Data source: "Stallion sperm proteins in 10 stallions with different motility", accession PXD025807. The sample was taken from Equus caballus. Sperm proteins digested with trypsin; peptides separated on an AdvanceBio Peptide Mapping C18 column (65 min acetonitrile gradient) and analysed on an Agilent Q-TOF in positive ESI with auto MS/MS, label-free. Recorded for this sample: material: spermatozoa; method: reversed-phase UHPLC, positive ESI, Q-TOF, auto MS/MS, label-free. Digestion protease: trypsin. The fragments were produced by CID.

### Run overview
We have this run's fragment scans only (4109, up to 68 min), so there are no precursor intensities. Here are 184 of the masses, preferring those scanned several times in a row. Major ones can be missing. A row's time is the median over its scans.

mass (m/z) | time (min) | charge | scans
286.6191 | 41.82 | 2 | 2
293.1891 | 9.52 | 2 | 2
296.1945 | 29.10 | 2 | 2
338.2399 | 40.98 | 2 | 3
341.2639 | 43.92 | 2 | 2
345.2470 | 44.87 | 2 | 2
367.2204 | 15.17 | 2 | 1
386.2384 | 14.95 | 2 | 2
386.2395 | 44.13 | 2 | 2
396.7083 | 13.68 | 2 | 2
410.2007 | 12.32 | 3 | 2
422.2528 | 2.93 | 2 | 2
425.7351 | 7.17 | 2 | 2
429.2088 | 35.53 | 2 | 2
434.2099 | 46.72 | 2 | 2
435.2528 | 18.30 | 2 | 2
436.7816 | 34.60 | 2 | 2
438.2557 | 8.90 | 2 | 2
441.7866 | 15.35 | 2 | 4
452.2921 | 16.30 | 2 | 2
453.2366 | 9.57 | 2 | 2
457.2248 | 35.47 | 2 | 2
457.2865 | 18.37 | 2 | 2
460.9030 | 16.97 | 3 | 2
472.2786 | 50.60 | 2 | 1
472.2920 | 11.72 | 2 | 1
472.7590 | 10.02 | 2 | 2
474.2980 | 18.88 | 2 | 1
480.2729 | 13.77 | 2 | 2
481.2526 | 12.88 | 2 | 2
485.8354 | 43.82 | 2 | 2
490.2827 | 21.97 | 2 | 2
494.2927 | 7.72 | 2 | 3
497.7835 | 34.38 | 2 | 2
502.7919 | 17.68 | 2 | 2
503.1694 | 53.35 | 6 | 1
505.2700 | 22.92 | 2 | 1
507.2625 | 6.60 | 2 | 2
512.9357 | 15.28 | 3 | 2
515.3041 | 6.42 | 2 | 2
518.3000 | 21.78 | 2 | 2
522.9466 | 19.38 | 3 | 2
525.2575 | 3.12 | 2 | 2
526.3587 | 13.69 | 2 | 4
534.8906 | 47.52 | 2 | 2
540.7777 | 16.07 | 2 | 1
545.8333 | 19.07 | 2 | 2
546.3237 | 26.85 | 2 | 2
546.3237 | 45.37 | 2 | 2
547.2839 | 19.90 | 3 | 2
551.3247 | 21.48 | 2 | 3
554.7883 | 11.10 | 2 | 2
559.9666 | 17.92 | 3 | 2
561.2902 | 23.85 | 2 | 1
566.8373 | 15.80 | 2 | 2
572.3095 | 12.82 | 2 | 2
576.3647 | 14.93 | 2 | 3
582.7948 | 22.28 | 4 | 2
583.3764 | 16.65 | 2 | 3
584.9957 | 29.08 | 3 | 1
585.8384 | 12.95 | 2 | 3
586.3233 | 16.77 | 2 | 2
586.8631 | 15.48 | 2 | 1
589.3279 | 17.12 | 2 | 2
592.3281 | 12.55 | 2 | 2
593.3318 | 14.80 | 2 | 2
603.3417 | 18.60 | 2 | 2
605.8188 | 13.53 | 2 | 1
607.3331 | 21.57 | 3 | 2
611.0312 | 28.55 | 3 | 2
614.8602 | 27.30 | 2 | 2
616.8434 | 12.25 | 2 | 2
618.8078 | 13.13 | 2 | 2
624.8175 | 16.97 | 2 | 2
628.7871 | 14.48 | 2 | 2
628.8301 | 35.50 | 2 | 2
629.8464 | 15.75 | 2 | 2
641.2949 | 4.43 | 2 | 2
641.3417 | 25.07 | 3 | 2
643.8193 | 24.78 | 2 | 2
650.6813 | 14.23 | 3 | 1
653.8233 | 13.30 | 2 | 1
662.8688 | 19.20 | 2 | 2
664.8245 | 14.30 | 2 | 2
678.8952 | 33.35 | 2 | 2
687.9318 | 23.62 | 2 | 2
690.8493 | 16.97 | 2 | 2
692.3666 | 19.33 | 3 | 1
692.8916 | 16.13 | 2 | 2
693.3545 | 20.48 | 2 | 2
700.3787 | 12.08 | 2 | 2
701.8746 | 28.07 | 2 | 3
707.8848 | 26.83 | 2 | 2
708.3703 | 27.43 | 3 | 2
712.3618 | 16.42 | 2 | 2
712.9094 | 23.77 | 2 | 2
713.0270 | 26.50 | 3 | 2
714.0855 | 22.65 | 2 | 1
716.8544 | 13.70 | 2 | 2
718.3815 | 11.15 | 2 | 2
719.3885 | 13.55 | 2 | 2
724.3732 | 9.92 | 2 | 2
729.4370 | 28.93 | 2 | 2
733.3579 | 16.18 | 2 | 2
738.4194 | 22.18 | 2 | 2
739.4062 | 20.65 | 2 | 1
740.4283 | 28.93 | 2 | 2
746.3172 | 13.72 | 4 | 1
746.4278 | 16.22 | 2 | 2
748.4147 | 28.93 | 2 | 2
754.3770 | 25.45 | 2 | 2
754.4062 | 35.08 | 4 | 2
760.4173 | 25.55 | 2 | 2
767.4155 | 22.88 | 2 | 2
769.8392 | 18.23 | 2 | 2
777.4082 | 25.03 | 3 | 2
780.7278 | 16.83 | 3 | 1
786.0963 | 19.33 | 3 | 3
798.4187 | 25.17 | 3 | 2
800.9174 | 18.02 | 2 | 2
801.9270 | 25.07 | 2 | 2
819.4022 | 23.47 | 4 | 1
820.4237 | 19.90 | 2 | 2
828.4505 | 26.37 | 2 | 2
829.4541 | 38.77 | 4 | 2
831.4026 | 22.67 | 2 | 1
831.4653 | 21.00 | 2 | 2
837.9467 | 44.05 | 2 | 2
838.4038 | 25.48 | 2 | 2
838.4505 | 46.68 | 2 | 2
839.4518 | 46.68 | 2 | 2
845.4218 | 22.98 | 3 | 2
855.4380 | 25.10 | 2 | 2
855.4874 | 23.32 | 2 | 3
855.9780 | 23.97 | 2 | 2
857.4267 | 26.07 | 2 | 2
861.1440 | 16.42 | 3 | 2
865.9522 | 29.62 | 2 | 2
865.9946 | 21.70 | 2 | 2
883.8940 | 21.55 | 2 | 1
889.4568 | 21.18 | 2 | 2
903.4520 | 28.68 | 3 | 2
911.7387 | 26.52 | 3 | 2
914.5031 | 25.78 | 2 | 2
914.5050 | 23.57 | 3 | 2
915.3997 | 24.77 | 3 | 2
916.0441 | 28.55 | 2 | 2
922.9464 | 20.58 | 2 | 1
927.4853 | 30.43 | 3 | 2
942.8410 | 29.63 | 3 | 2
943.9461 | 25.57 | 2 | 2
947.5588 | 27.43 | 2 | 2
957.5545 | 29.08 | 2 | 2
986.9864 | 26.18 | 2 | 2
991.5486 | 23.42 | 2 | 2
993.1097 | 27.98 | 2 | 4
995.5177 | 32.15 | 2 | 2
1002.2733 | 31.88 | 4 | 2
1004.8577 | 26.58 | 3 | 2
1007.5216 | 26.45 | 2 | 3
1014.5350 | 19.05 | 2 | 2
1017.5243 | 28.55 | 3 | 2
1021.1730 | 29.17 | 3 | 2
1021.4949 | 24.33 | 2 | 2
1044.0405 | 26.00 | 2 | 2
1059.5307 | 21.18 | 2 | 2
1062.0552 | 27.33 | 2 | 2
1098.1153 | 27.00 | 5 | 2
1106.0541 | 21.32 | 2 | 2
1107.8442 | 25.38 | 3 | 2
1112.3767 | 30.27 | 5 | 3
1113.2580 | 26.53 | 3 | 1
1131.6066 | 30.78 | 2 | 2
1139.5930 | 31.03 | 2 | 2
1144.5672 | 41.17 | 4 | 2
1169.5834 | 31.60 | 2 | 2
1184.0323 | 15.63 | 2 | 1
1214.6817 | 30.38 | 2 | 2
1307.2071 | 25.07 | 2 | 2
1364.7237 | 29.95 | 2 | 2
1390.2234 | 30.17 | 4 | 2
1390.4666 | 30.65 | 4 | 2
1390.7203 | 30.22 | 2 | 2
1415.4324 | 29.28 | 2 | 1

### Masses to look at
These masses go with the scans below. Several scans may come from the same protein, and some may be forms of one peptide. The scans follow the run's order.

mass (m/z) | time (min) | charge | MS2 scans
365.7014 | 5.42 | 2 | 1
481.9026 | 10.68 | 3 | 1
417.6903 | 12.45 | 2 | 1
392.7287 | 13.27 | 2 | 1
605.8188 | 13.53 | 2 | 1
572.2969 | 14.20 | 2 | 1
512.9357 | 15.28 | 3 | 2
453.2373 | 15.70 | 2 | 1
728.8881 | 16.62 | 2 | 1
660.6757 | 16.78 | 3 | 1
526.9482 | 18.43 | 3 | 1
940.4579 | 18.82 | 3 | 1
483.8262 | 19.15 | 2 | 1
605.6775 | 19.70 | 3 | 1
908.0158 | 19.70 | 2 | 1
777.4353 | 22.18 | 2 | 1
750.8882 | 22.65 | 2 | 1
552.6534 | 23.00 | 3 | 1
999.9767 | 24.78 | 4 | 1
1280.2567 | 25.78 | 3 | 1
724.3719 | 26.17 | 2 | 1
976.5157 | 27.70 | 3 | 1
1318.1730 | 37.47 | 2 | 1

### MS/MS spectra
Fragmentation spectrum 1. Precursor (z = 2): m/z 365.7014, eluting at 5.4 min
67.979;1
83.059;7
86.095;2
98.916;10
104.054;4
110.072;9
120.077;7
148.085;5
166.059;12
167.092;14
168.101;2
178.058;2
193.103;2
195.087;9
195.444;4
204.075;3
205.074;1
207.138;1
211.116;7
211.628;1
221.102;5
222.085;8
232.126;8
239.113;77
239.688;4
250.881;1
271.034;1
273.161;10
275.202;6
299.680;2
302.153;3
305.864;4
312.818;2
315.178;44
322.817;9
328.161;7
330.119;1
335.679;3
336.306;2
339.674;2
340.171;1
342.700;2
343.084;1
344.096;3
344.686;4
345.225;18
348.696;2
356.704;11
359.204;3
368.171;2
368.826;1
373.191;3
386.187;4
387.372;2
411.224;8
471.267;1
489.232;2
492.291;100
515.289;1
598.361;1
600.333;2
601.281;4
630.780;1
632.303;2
Candidates: no peptide assigned

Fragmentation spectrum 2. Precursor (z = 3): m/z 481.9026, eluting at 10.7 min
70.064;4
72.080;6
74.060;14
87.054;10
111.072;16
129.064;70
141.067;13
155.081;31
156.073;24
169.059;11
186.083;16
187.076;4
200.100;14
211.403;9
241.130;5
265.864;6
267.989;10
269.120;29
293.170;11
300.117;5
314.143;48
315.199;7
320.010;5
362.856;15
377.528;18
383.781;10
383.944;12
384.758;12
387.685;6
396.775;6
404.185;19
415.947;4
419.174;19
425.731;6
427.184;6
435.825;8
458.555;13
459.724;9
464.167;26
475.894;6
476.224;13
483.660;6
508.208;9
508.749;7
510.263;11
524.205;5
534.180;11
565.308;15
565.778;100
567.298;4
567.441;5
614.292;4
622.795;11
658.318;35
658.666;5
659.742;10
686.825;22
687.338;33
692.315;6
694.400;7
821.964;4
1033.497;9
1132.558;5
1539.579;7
Candidates:
1. AGANPSDHAITAYR [0.99]
Identified fragments: 510.263 = y4; 1033.497 = y9; 565.778 = y10 2+; 622.795 = y11 2+; 658.318 = y12 2+; 686.825 = y13 2+; 129.064 = b2; 200.100 = b3; 314.143 = b4; 614.292 = y11-NH3 2+; 475.894 = parent-H2O 3+; 476.224 = parent-NH3 3+; 300.117 = int. PSD; 508.208 = int. PSDHA; 70.064 = Imm-P; 74.060 = Imm-T; 87.054 = Imm-N

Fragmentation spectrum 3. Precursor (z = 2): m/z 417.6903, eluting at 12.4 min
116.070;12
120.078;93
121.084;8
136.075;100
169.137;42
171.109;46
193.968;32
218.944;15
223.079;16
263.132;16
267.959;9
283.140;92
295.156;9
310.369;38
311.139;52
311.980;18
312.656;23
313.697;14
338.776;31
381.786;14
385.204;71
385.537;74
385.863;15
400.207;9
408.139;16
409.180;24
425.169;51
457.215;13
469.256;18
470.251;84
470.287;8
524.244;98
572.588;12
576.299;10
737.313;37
Candidates: unidentified

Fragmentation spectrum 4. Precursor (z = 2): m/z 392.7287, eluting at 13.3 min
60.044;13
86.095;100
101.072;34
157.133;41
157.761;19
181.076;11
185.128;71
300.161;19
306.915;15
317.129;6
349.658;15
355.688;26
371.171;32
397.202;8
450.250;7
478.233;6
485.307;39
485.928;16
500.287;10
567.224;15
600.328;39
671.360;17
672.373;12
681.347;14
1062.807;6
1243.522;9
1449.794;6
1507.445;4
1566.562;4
Candidates:
1. LADPLQK [0.90]
Identified fragments: 485.307 = y4; 600.328 = y5; 671.360 = y6; 185.128 = b2; 300.161 = b3; 397.202 = b4; 157.133 = a2; 86.095 = Imm-L/I

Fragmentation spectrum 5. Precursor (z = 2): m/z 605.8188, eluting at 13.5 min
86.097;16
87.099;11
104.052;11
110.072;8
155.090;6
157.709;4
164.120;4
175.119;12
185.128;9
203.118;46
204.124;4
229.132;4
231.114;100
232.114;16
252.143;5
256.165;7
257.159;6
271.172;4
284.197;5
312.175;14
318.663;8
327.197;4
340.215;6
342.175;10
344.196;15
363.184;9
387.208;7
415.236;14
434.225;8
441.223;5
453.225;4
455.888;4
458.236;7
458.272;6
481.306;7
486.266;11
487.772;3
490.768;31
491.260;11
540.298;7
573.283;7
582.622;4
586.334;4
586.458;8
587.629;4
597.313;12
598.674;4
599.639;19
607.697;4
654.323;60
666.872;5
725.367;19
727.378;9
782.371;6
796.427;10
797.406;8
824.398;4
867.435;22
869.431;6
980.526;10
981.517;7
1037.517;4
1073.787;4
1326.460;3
Candidates:
1. MVLNKPEDHK [0.80]
Identified fragments: 867.435 = y7; 434.225 = y7 2+; 980.526 = y8; 490.768 = y8 2+; 540.298 = y9 2+; 231.114 = b2; 344.196 = b3; 458.236 = b4; 586.334 = b5; 441.223 = b4-NH3; 203.118 = a2; 597.313 = parent-NH3 2+; 86.097 = Imm-L/I; 104.052 = Imm-M; 110.072 = Imm-H

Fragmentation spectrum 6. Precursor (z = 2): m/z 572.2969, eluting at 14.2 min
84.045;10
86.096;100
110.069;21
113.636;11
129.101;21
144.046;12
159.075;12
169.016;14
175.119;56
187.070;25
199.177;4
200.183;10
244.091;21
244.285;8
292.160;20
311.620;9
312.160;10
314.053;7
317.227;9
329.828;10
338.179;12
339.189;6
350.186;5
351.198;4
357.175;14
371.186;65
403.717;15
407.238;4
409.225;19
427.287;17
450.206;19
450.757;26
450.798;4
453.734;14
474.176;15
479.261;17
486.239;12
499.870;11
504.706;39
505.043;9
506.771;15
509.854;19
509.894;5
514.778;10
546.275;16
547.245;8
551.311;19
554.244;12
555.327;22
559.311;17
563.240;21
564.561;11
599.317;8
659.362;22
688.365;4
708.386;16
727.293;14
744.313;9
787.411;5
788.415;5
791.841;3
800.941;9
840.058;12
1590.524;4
Candidates:
1. DAGLQLHAYR [0.99]
Identified fragments: 175.119 = y1; 338.179 = y2; 409.225 = y3; 546.275 = y4; 659.362 = y5; 787.411 = y6; 450.757 = y7 2+; 479.261 = y8 2+; 514.778 = y9 2+; 187.070 = b2; 244.091 = b3; 357.175 = b4; 403.717 = b8 2+; 788.415 = b8-H2O; 159.075 = a2; 84.045 = Imm-Q-NH3; 86.096 = Imm-L/I; 110.069 = Imm-H

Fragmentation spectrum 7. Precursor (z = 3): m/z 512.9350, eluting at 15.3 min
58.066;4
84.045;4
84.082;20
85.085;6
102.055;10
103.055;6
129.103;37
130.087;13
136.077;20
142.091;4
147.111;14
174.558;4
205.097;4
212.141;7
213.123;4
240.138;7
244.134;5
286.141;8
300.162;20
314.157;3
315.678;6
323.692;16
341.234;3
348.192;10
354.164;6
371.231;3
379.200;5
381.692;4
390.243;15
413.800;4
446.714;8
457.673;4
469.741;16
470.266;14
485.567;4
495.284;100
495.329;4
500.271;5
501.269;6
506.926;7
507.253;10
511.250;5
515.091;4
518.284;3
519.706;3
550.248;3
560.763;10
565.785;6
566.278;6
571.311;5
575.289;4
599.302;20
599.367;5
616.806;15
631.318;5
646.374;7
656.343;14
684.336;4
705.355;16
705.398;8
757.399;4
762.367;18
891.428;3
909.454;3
Candidates:
1. ARIEEYEKELEK [0.99]
Identified fragments: 147.111 = y1; 518.284 = y4; 646.374 = y5; 323.692 = y5 2+; 469.741 = y7 2+; 341.234 = b3; 470.266 = b4; 300.162 = b5 2+; 762.367 = b6; 381.692 = b6 2+; 891.428 = b7; 631.318 = b10 2+; 129.103 = y1-H2O; 130.087 = y1-NH3; 371.231 = y3-H2O; 500.271 = y4-H2O; 757.399 = y6-H2O; 565.785 = b9-H2O 2+; 566.278 = b9-NH3 2+; 506.926 = parent-H2O 3+; 507.253 = parent-NH3 3+; 550.248 = int. EYEK; 84.045 = Imm-E-H2O; 102.055 = Imm-E; 136.077 = Imm-Y

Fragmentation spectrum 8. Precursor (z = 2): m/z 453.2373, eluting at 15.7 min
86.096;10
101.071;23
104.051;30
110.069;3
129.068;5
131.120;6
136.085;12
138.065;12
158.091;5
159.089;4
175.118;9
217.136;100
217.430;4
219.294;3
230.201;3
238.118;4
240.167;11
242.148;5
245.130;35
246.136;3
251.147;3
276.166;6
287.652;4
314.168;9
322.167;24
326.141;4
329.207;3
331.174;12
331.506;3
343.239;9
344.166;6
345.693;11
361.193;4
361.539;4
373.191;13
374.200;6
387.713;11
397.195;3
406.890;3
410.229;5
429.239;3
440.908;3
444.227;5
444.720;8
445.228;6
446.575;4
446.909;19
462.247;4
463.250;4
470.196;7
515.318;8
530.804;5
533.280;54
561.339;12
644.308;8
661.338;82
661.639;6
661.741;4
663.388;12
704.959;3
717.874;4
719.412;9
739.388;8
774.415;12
Candidates:
1. MLQATWR [0.99]
Identified fragments: 175.118 = y1; 361.193 = y2; 462.247 = y3; 533.280 = y4; 661.338 = y5; 331.174 = y5 2+; 774.415 = y6; 387.713 = y6 2+; 245.130 = b2; 373.191 = b3; 444.227 = b4; 158.091 = y1-NH3; 344.166 = y2-NH3; 644.308 = y5-NH3; 322.167 = y5-H2O 2+; 217.136 = a2; 444.720 = parent-NH3 2+; 242.148 = int. LQ; 86.096 = Imm-L/I; 101.071 = Imm-Q; 104.051 = Imm-M

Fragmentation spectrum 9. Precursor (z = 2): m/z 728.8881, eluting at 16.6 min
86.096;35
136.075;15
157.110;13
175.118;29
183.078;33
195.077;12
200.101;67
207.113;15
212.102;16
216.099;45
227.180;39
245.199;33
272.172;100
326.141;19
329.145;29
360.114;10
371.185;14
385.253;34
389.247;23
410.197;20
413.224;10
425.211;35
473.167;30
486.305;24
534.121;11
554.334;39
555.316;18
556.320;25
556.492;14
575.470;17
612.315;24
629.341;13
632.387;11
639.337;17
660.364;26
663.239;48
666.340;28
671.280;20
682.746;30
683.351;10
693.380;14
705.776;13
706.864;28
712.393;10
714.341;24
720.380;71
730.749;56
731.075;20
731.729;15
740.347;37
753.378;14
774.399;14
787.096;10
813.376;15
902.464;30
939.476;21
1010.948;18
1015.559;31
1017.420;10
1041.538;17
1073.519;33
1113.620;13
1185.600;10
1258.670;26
Candidates:
1. AQELLQNSSTLPR [0.99]
Identified fragments: 175.118 = y1; 272.172 = y2; 385.253 = y3; 486.305 = y4; 660.364 = y6; 774.399 = y7; 902.464 = y8; 1015.559 = y9; 629.341 = y11 2+; 693.380 = y12 2+; 200.101 = b2; 329.145 = b3; 555.316 = b5; 1185.600 = b11; 556.320 = y5-NH3; 183.078 = b2-NH3; 425.211 = b4-NH3; 666.340 = b6-NH3; 720.380 = parent-NH3 2+; 86.096 = Imm-L/I

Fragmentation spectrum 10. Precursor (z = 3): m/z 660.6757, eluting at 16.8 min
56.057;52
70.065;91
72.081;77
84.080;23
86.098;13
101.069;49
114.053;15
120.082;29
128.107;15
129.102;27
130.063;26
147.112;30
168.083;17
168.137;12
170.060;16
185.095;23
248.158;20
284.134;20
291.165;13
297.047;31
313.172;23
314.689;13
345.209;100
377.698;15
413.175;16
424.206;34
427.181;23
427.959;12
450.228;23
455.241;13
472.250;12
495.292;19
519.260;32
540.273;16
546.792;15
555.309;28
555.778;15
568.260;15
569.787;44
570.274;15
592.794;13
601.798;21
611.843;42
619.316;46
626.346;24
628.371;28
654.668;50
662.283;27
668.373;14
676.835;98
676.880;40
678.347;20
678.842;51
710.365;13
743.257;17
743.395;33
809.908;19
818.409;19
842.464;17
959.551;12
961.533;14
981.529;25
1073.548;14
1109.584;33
Candidates:
1. KRNPEPWETVDPSVPTK [0.99]
Identified fragments: 147.112 = y1; 248.158 = y2; 345.209 = y3; 628.371 = y6; 314.689 = y6 2+; 743.395 = y7; 842.464 = y8; 472.250 = y9 2+; 678.347 = y12 2+; 313.172 = b5 2+; 519.260 = b8 2+; 569.787 = b9 2+; 619.316 = b10 2+; 676.835 = b11 2+; 818.409 = b14 2+; 129.102 = y1-H2O; 809.908 = b14-NH3 2+; 654.668 = parent-H2O 3+; 70.065 = Imm-P; 72.081 = Imm-V; 84.080 = Imm-K-NH3

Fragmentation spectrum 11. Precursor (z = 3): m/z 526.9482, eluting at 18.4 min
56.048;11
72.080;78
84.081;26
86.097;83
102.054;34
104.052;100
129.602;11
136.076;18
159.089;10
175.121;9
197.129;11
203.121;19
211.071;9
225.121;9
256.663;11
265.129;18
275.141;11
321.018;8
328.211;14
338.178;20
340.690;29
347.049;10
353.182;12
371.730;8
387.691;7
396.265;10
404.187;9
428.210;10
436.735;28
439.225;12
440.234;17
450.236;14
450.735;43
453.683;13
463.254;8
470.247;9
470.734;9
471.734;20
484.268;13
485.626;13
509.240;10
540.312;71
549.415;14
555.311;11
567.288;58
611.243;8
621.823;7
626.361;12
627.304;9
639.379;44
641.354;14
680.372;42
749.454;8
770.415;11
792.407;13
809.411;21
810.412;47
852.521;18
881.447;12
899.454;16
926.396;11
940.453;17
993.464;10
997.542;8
Candidates:
1. SGKGPIVMELQTYR [0.99]
Identified fragments: 175.121 = y1; 338.178 = y2; 439.225 = y3; 567.288 = y4; 680.372 = y5; 340.690 = y5 2+; 809.411 = y6; 940.453 = y7; 470.734 = y7 2+; 540.312 = b6; 639.379 = b7; 770.415 = b8; 899.454 = b9; 450.236 = b9 2+; 275.141 = y4-H2O 2+; 881.447 = b9-H2O; 72.080 = Imm-V; 84.081 = Imm-K-NH3; 86.097 = Imm-L/I; 102.054 = Imm-E; 104.052 = Imm-M; 136.076 = Imm-Y

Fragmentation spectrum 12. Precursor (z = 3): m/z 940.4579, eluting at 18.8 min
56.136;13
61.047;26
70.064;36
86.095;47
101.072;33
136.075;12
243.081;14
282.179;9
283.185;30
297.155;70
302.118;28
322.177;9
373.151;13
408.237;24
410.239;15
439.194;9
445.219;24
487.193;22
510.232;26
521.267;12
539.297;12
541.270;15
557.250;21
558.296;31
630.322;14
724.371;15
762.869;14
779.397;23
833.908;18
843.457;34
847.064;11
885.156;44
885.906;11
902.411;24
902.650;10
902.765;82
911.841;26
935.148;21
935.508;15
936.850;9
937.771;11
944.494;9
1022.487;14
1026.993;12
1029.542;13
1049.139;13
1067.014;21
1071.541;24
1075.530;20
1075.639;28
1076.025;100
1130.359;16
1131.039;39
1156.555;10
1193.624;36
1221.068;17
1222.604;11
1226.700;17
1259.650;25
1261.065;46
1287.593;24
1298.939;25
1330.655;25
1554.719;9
Candidates:
1. IPAQMQPTASMTNTSPQTRPVAMMTK picked at isotope +1 [0.55]
2. IPAQMQPTASMTN[Deamidated]TSPQTRPVAMMTK [0.10]
Identified fragments, assuming the first: 510.232 = y4; 1259.650 = y11; 630.322 = y11 2+; 724.371 = y13 2+; 1026.993 = y19 2+; 1075.530 = y20 2+; 282.179 = b3; 410.239 = b4; 541.270 = b5; 1156.555 = b11; 1067.014 = y20-NH3 2+; 1131.039 = y21-NH3 2+; 297.155 = int. PAQ; 70.064 = Imm-P; 86.095 = Imm-L/I; 1076.025 = y20 2+ isotope

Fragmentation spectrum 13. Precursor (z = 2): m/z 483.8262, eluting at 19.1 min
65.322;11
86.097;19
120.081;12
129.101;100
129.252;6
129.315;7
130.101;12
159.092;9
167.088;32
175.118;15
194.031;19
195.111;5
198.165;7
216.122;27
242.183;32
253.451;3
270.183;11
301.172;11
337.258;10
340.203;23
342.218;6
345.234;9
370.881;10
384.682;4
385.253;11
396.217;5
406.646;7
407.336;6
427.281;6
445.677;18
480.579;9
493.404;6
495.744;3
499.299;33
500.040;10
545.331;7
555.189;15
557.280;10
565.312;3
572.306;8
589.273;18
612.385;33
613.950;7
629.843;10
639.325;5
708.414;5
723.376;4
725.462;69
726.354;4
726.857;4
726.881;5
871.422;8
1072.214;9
Candidates:
1. LKLINPLR [0.99]
Identified fragments: 175.118 = y1; 385.253 = y3; 499.299 = y4; 612.385 = y5; 725.462 = y6; 427.281 = y7 2+; 242.183 = b2; 337.258 = b3-H2O; 86.097 = Imm-L/I

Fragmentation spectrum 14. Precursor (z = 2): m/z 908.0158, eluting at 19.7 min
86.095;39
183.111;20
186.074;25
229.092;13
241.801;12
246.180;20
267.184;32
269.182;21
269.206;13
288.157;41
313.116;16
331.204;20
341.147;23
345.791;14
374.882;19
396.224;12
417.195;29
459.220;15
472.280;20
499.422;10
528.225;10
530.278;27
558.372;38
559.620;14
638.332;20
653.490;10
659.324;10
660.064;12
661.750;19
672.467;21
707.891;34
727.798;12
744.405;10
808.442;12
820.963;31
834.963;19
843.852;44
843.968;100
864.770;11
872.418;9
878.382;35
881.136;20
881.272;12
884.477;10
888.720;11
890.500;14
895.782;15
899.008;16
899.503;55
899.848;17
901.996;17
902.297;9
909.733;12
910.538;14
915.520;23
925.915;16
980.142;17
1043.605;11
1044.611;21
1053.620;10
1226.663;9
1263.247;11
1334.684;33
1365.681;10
Candidates:
1. LSSIEELKEIDVGVRK [0.99]
Identified fragments: 558.372 = y5; 915.520 = y8; 1043.605 = y9; 707.891 = y12 2+; 288.157 = b3; 530.278 = b5; 659.324 = b6; 834.963 = b15 2+; 183.111 = b2-H2O; 899.008 = parent-H2O 2+; 899.503 = parent-NH3 2+; 417.195 = int. SSIE; 86.095 = Imm-L/I

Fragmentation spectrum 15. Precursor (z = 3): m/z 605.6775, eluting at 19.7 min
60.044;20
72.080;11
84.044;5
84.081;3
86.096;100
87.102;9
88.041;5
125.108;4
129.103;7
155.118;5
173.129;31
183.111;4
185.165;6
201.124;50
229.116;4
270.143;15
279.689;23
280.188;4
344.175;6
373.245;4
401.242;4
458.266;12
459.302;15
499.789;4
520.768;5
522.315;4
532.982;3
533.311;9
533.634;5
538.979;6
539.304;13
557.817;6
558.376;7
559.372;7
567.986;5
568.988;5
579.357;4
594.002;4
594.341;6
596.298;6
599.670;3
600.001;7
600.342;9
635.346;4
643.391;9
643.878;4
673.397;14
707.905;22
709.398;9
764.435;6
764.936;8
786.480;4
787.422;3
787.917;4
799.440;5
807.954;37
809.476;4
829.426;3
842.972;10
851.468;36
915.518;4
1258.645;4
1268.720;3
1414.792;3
The same neutral mass as scan 14, in a different charge state and at about the same time. Shared peaks include that scan's y5, y8 and y12 2+.
Candidates:
1. LSSIEELKEIDVGVRK [0.99]
Identified fragments: 459.302 = y4; 558.376 = y5; 279.689 = y5 2+; 673.397 = y6; 786.480 = y7; 915.518 = y8; 458.266 = y8 2+; 522.315 = y9 2+; 1414.792 = y12; 707.905 = y12 2+; 764.435 = y13 2+; 807.954 = y14 2+; 851.468 = y15 2+; 567.986 = y15 3+; 201.124 = b2; 401.242 = b4; 129.103 = y1-H2O; 1268.720 = y11-NH3; 799.440 = y14-NH3 2+; 842.972 = y15-NH3 2+; 183.111 = b2-H2O; 270.143 = b3-H2O; 173.129 = a2; 373.245 = a4; 599.670 = parent-H2O 3+; 600.001 = parent-NH3 3+; 229.116 = int. ID; 60.044 = Imm-S; 72.080 = Imm-V; 84.044 = Imm-E-H2O; 84.081 = Imm-K-NH3; 86.096 = Imm-L/I; 764.936 = y13 2+ isotope

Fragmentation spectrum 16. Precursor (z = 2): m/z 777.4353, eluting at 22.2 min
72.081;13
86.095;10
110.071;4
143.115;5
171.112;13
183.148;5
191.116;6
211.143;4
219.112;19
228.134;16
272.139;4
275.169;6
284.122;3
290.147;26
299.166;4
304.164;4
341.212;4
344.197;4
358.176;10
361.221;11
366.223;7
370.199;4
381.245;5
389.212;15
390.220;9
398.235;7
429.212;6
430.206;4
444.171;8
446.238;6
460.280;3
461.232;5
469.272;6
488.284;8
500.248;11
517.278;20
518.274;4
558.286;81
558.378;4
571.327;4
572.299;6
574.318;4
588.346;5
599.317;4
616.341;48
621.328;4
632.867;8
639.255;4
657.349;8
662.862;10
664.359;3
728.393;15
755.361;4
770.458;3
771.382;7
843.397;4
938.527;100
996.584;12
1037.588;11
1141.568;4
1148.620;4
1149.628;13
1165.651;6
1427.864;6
Candidates:
1. FAAVQVPIAVPADQK [0.99]
Identified fragments: 275.169 = y2; 461.232 = y4; 558.286 = y5; 657.349 = y6; 728.393 = y7; 938.527 = y9; 1037.588 = y10; 1165.651 = y11; 632.867 = y12 2+; 219.112 = b2; 290.147 = b3; 389.212 = b4; 517.278 = b5; 616.341 = b6; 996.584 = b10; 1148.620 = y11-NH3; 574.318 = y11-H2O 2+; 272.139 = b3-H2O; 500.248 = b5-NH3; 599.317 = b6-NH3; 191.116 = a2; 361.221 = a4; 588.346 = a6; 171.112 = int. AV; 183.148 = int. PI-CO; 211.143 = int. PI; 228.134 = int. VQ; 284.122 = int. PAD; 381.245 = int. VPIA; 398.235 = int. AVQV; 72.081 = Imm-V; 86.095 = Imm-L/I

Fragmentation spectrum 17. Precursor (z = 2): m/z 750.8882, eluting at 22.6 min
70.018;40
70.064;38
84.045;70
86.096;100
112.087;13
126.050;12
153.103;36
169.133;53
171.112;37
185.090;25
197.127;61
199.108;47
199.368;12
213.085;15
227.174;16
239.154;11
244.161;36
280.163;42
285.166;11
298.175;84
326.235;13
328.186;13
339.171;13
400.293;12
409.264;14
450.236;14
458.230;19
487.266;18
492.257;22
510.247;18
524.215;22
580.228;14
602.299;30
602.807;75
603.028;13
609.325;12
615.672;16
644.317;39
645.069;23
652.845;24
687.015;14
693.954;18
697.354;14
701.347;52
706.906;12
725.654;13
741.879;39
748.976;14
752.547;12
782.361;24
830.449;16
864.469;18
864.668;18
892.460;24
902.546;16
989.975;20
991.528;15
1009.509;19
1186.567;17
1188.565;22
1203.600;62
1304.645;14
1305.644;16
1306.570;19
Candidates:
1. VPTPDVSVVDLTCR [0.75]
Identified fragments: 492.257 = y4; 892.460 = y8; 991.528 = y9; 1203.600 = y11; 602.299 = y11 2+; 1304.645 = y12; 701.347 = y13 2+; 197.127 = b2; 298.175 = b3; 510.247 = b5; 609.325 = b6; 1009.509 = b10; 487.266 = y9-H2O 2+; 1186.567 = y11-NH3; 644.317 = y12-NH3 2+; 280.163 = b3-H2O; 169.133 = a2; 741.879 = parent-H2O 2+; 171.112 = int. PT-CO; 185.090 = int. PD-CO; 199.108 = int. PT; 213.085 = int. PD; 328.186 = int. VDL; 70.064 = Imm-P; 86.096 = Imm-L/I; 112.087 = Imm-R-NH3; 1305.644 = y12 isotope

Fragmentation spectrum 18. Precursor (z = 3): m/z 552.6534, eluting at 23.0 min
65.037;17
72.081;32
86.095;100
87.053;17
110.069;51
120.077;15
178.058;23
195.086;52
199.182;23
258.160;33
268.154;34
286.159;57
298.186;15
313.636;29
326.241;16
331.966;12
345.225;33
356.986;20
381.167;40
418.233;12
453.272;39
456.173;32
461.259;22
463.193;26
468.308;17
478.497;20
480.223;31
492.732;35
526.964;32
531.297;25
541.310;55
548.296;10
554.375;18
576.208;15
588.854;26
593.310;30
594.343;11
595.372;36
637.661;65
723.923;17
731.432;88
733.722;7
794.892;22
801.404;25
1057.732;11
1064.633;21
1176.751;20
Candidates:
1. GHWVILQNIHLVAR [0.90]
Identified fragments: 345.225 = y3; 595.372 = y5; 298.186 = y5 2+; 588.854 = y10 2+; 731.432 = y12 2+; 195.086 = b2; 381.167 = b3; 593.310 = b5; 531.297 = b9 2+; 326.241 = int. VIL; 72.081 = Imm-V; 86.095 = Imm-L/I; 87.053 = Imm-N; 110.069 = Imm-H

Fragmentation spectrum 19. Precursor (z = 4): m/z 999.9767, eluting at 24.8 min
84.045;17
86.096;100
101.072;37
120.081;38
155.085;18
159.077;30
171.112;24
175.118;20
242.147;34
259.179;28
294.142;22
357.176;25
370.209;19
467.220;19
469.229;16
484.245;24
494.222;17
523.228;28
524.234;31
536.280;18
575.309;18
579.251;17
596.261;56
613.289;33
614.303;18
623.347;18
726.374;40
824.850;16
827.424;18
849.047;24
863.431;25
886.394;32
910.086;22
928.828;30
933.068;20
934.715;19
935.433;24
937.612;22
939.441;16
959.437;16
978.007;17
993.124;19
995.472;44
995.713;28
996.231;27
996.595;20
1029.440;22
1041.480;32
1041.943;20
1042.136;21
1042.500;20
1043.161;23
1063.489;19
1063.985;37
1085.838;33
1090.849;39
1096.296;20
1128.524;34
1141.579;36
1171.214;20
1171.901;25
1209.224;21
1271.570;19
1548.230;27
Candidates:
1. AGLQNELFFTFSVSSIEPEKGPKPC[Carbamidomethyl]ADHN[Deamidated]C[Carbamidomethyl]ESSRR picked at isotope +1 [0.50]
2. AGLQNELFFTFSVSSIEPEKGPKPC[Carbamidomethyl]ADHNC[Carbamidomethyl]ESSRR picked at isotope +2 [0.40]
Identified fragments, assuming the first: 175.118 = y1; 886.394 = y15 2+; 1063.489 = y18 2+; 1271.570 = y22 2+; 910.086 = y24 3+; 1090.849 = y28 3+; 1128.524 = y29 3+; 242.147 = b3; 370.209 = b4; 484.245 = b5; 613.289 = b6; 726.374 = b7; 1141.579 = b21 2+; 467.220 = b5-NH3; 596.261 = b6-NH3; 101.072 = a2; 995.472 = parent-NH3 4+; 357.176 = int. NEL; 469.229 = int. IEPE; 84.045 = Imm-E-H2O; 86.096 = Imm-L/I; 120.081 = Imm-F; 1063.985 = y18 2+ isotope

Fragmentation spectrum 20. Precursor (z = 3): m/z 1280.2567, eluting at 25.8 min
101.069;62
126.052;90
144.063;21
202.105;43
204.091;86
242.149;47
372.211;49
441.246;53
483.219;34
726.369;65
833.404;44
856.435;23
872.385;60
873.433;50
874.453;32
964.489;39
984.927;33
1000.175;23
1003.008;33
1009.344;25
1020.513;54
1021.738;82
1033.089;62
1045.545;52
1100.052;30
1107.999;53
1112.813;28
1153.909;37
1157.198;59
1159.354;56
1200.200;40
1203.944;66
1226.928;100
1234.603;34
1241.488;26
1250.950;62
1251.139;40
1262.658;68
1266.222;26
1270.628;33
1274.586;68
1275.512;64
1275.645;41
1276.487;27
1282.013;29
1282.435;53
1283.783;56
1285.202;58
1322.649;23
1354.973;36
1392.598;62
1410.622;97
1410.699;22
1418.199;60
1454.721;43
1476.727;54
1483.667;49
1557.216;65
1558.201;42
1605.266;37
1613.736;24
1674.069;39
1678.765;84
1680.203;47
Candidates:
1. AGLQNELFFTFSVSSIEPEKGPKPC[Carbamidomethyl]ADHNC[Carbamidomethyl]ESSR [0.60]
Identified fragments: 984.927 = y17 2+; 1483.667 = y26 2+; 1557.216 = y27 2+; 1613.736 = y28 2+; 242.149 = b3; 726.369 = b7; 873.433 = b8; 1020.513 = b9; 1454.721 = b13; 1418.199 = b26 2+; 101.069 = a2; 1274.586 = parent-NH3 3+

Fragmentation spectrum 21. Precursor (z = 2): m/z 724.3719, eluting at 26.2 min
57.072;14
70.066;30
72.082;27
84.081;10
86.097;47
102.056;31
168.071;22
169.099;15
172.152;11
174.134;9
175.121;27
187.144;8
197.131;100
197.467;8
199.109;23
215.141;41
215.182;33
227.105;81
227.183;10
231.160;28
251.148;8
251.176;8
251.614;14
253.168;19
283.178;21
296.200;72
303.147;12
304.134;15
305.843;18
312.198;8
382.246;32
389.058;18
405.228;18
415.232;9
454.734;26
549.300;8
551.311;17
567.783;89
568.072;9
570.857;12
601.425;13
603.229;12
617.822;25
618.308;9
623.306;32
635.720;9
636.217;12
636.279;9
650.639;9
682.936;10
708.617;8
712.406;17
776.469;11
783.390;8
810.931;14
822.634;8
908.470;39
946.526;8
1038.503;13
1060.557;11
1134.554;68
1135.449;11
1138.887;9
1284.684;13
Candidates:
1. ITVPEPFQMMVR [0.90]
Identified fragments: 175.121 = y1; 405.228 = y3; 908.470 = y7; 454.734 = y7 2+; 1134.554 = y9; 567.783 = y9 2+; 215.141 = b2; 197.131 = b2-H2O; 296.200 = b3-H2O; 187.144 = a2; 70.066 = Imm-P; 72.082 = Imm-V; 86.097 = Imm-L/I; 102.056 = Imm-E

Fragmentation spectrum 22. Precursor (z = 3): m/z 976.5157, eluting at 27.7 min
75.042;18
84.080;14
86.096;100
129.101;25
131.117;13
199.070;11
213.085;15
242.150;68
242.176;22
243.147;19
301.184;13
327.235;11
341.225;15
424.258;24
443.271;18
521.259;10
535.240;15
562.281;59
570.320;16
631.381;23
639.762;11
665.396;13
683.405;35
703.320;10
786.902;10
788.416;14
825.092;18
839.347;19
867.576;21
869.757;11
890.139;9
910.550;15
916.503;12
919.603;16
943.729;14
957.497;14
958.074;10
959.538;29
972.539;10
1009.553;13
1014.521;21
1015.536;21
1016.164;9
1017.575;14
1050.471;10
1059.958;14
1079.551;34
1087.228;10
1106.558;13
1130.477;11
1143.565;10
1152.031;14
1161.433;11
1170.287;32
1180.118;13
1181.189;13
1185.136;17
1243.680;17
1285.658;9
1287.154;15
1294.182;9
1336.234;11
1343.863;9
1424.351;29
Candidates:
1. LQVTQLSQAELDDLASKAPLLTYGQPK [0.60]
Identified fragments: 1015.536 = y19 2+; 1243.680 = y23 2+; 1294.182 = y24 2+; 242.150 = b2; 341.225 = b3; 570.320 = b5; 683.405 = b6; 129.101 = y1-H2O; 788.416 = y7-H2O; 1285.658 = y24-NH3 2+; 424.258 = b4-H2O; 665.396 = b6-H2O; 84.080 = Imm-K-NH3; 86.096 = Imm-L/I

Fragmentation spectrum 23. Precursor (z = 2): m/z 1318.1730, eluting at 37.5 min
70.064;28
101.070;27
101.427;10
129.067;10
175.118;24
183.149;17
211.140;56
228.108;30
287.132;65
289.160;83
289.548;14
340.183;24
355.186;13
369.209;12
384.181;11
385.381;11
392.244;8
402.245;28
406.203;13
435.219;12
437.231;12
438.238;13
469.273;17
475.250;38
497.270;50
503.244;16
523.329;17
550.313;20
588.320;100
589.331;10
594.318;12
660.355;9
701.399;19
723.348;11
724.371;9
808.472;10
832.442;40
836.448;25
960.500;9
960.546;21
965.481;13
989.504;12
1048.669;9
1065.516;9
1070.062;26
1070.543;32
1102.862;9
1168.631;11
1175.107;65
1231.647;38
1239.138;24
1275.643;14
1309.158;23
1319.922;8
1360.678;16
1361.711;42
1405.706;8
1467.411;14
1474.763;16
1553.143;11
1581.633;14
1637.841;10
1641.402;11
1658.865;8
Candidates:
1. SAQPLPEIYYIEGTLQMIWINR [0.99]
Identified fragments: 175.118 = y1; 289.160 = y2; 402.245 = y3; 588.320 = y4; 701.399 = y5; 832.442 = y6; 960.500 = y7; 1231.647 = y10; 1360.678 = y11; 1070.062 = y17 2+; 1175.107 = y19 2+; 1239.138 = y20 2+; 287.132 = b3; 384.181 = b4; 497.270 = b5; 594.318 = b6; 723.348 = b7; 836.448 = b8; 1275.643 = b11; 469.273 = a5; 1309.158 = parent-H2O 2+; 183.149 = int. PL-CO; 211.140 = int. PL; 340.183 = int. LPE; 503.244 = int. PEIY; 70.064 = Imm-P; 101.070 = Imm-Q

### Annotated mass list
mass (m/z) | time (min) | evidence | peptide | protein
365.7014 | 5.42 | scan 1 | no label | -
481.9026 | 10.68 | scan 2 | AGANPSDHAITAYR | PDHA2
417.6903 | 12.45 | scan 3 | no label | -
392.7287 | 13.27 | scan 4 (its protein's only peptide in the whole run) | LADPLQK | GAS8 (rests on one peptide)
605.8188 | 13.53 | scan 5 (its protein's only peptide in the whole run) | MVLNKPEDHK (uncertain) | MAGI3, if the peptide is right (rests on one peptide)
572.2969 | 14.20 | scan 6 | DAGLQLHAYR | GOT2
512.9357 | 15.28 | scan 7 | ARIEEYEKELEK | ATP5PD
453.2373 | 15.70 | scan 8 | MLQATWR | IQ domain-containing protein N (A0A9L0S995)
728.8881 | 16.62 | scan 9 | AQELLQNSSTLPR | FAM161A
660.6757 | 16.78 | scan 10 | KRNPEPWETVDPSVPTK | Chromosome 1 C15orf48 homolog (A0A9R1SP88)
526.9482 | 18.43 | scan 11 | SGKGPIVMELQTYR | PDHA2
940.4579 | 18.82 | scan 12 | IPAQMQPTASMTNTSPQTRPVAMMTK picked at isotope +1 (uncertain) | IQ domain-containing protein N (A0A9L0S995), if the peptide is right
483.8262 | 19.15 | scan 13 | LKLINPLR | ACTL7A
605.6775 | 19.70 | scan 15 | LSSIEELKEIDVGVRK | PDHA2
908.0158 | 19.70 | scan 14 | LSSIEELKEIDVGVRK | PDHA2
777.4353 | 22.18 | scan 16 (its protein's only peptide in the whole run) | FAAVQVPIAVPADQK | CABYR (rests on one peptide)
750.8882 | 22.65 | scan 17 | VPTPDVSVVDLTCR (uncertain) | GAPDHS, if the peptide is right
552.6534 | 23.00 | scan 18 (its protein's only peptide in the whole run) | GHWVILQNIHLVAR | DNAH17 (rests on one peptide)
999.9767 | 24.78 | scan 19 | AGLQNELFFTFSVSSIEPEKGPKPC[Carbamidomethyl]ADHN[Deamidated]C[Carbamidomethyl]ESSRR picked at isotope +1 (uncertain) | ZPBP
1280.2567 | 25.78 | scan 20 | AGLQNELFFTFSVSSIEPEKGPKPC[Carbamidomethyl]ADHNC[Carbamidomethyl]ESSR (uncertain) | ZPBP, if the peptide is right
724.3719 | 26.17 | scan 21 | ITVPEPFQMMVR | FAM161A
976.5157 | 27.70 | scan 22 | LQVTQLSQAELDDLASKAPLLTYGQPK (uncertain) | EFHC1, if the peptide is right
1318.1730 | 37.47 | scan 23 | SAQPLPEIYYIEGTLQMIWINR | ZPBP

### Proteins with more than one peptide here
- Scans 2, 11, 14 and 15: 3 peptides of Pyruvate dehydrogenase E1 component subunit alpha (PDHA2, A0A5F5PZG6). These scans cover residues 155-168, 324-337 and 378-393 of its 439 residues.
- Scans 9 and 21: 2 peptides of Protein FAM161A (FAM161A, F6QRD3). These scans cover residues 243-254 and 395-407 of its 728 residues.
- Scans 19 and 23: 2 peptides of Zona pellucida binding protein (ZPBP, A0A3Q2GWC0). These scans cover residues 356-390 and 412-433 of its 497 residues. Scan 20 may belong here too.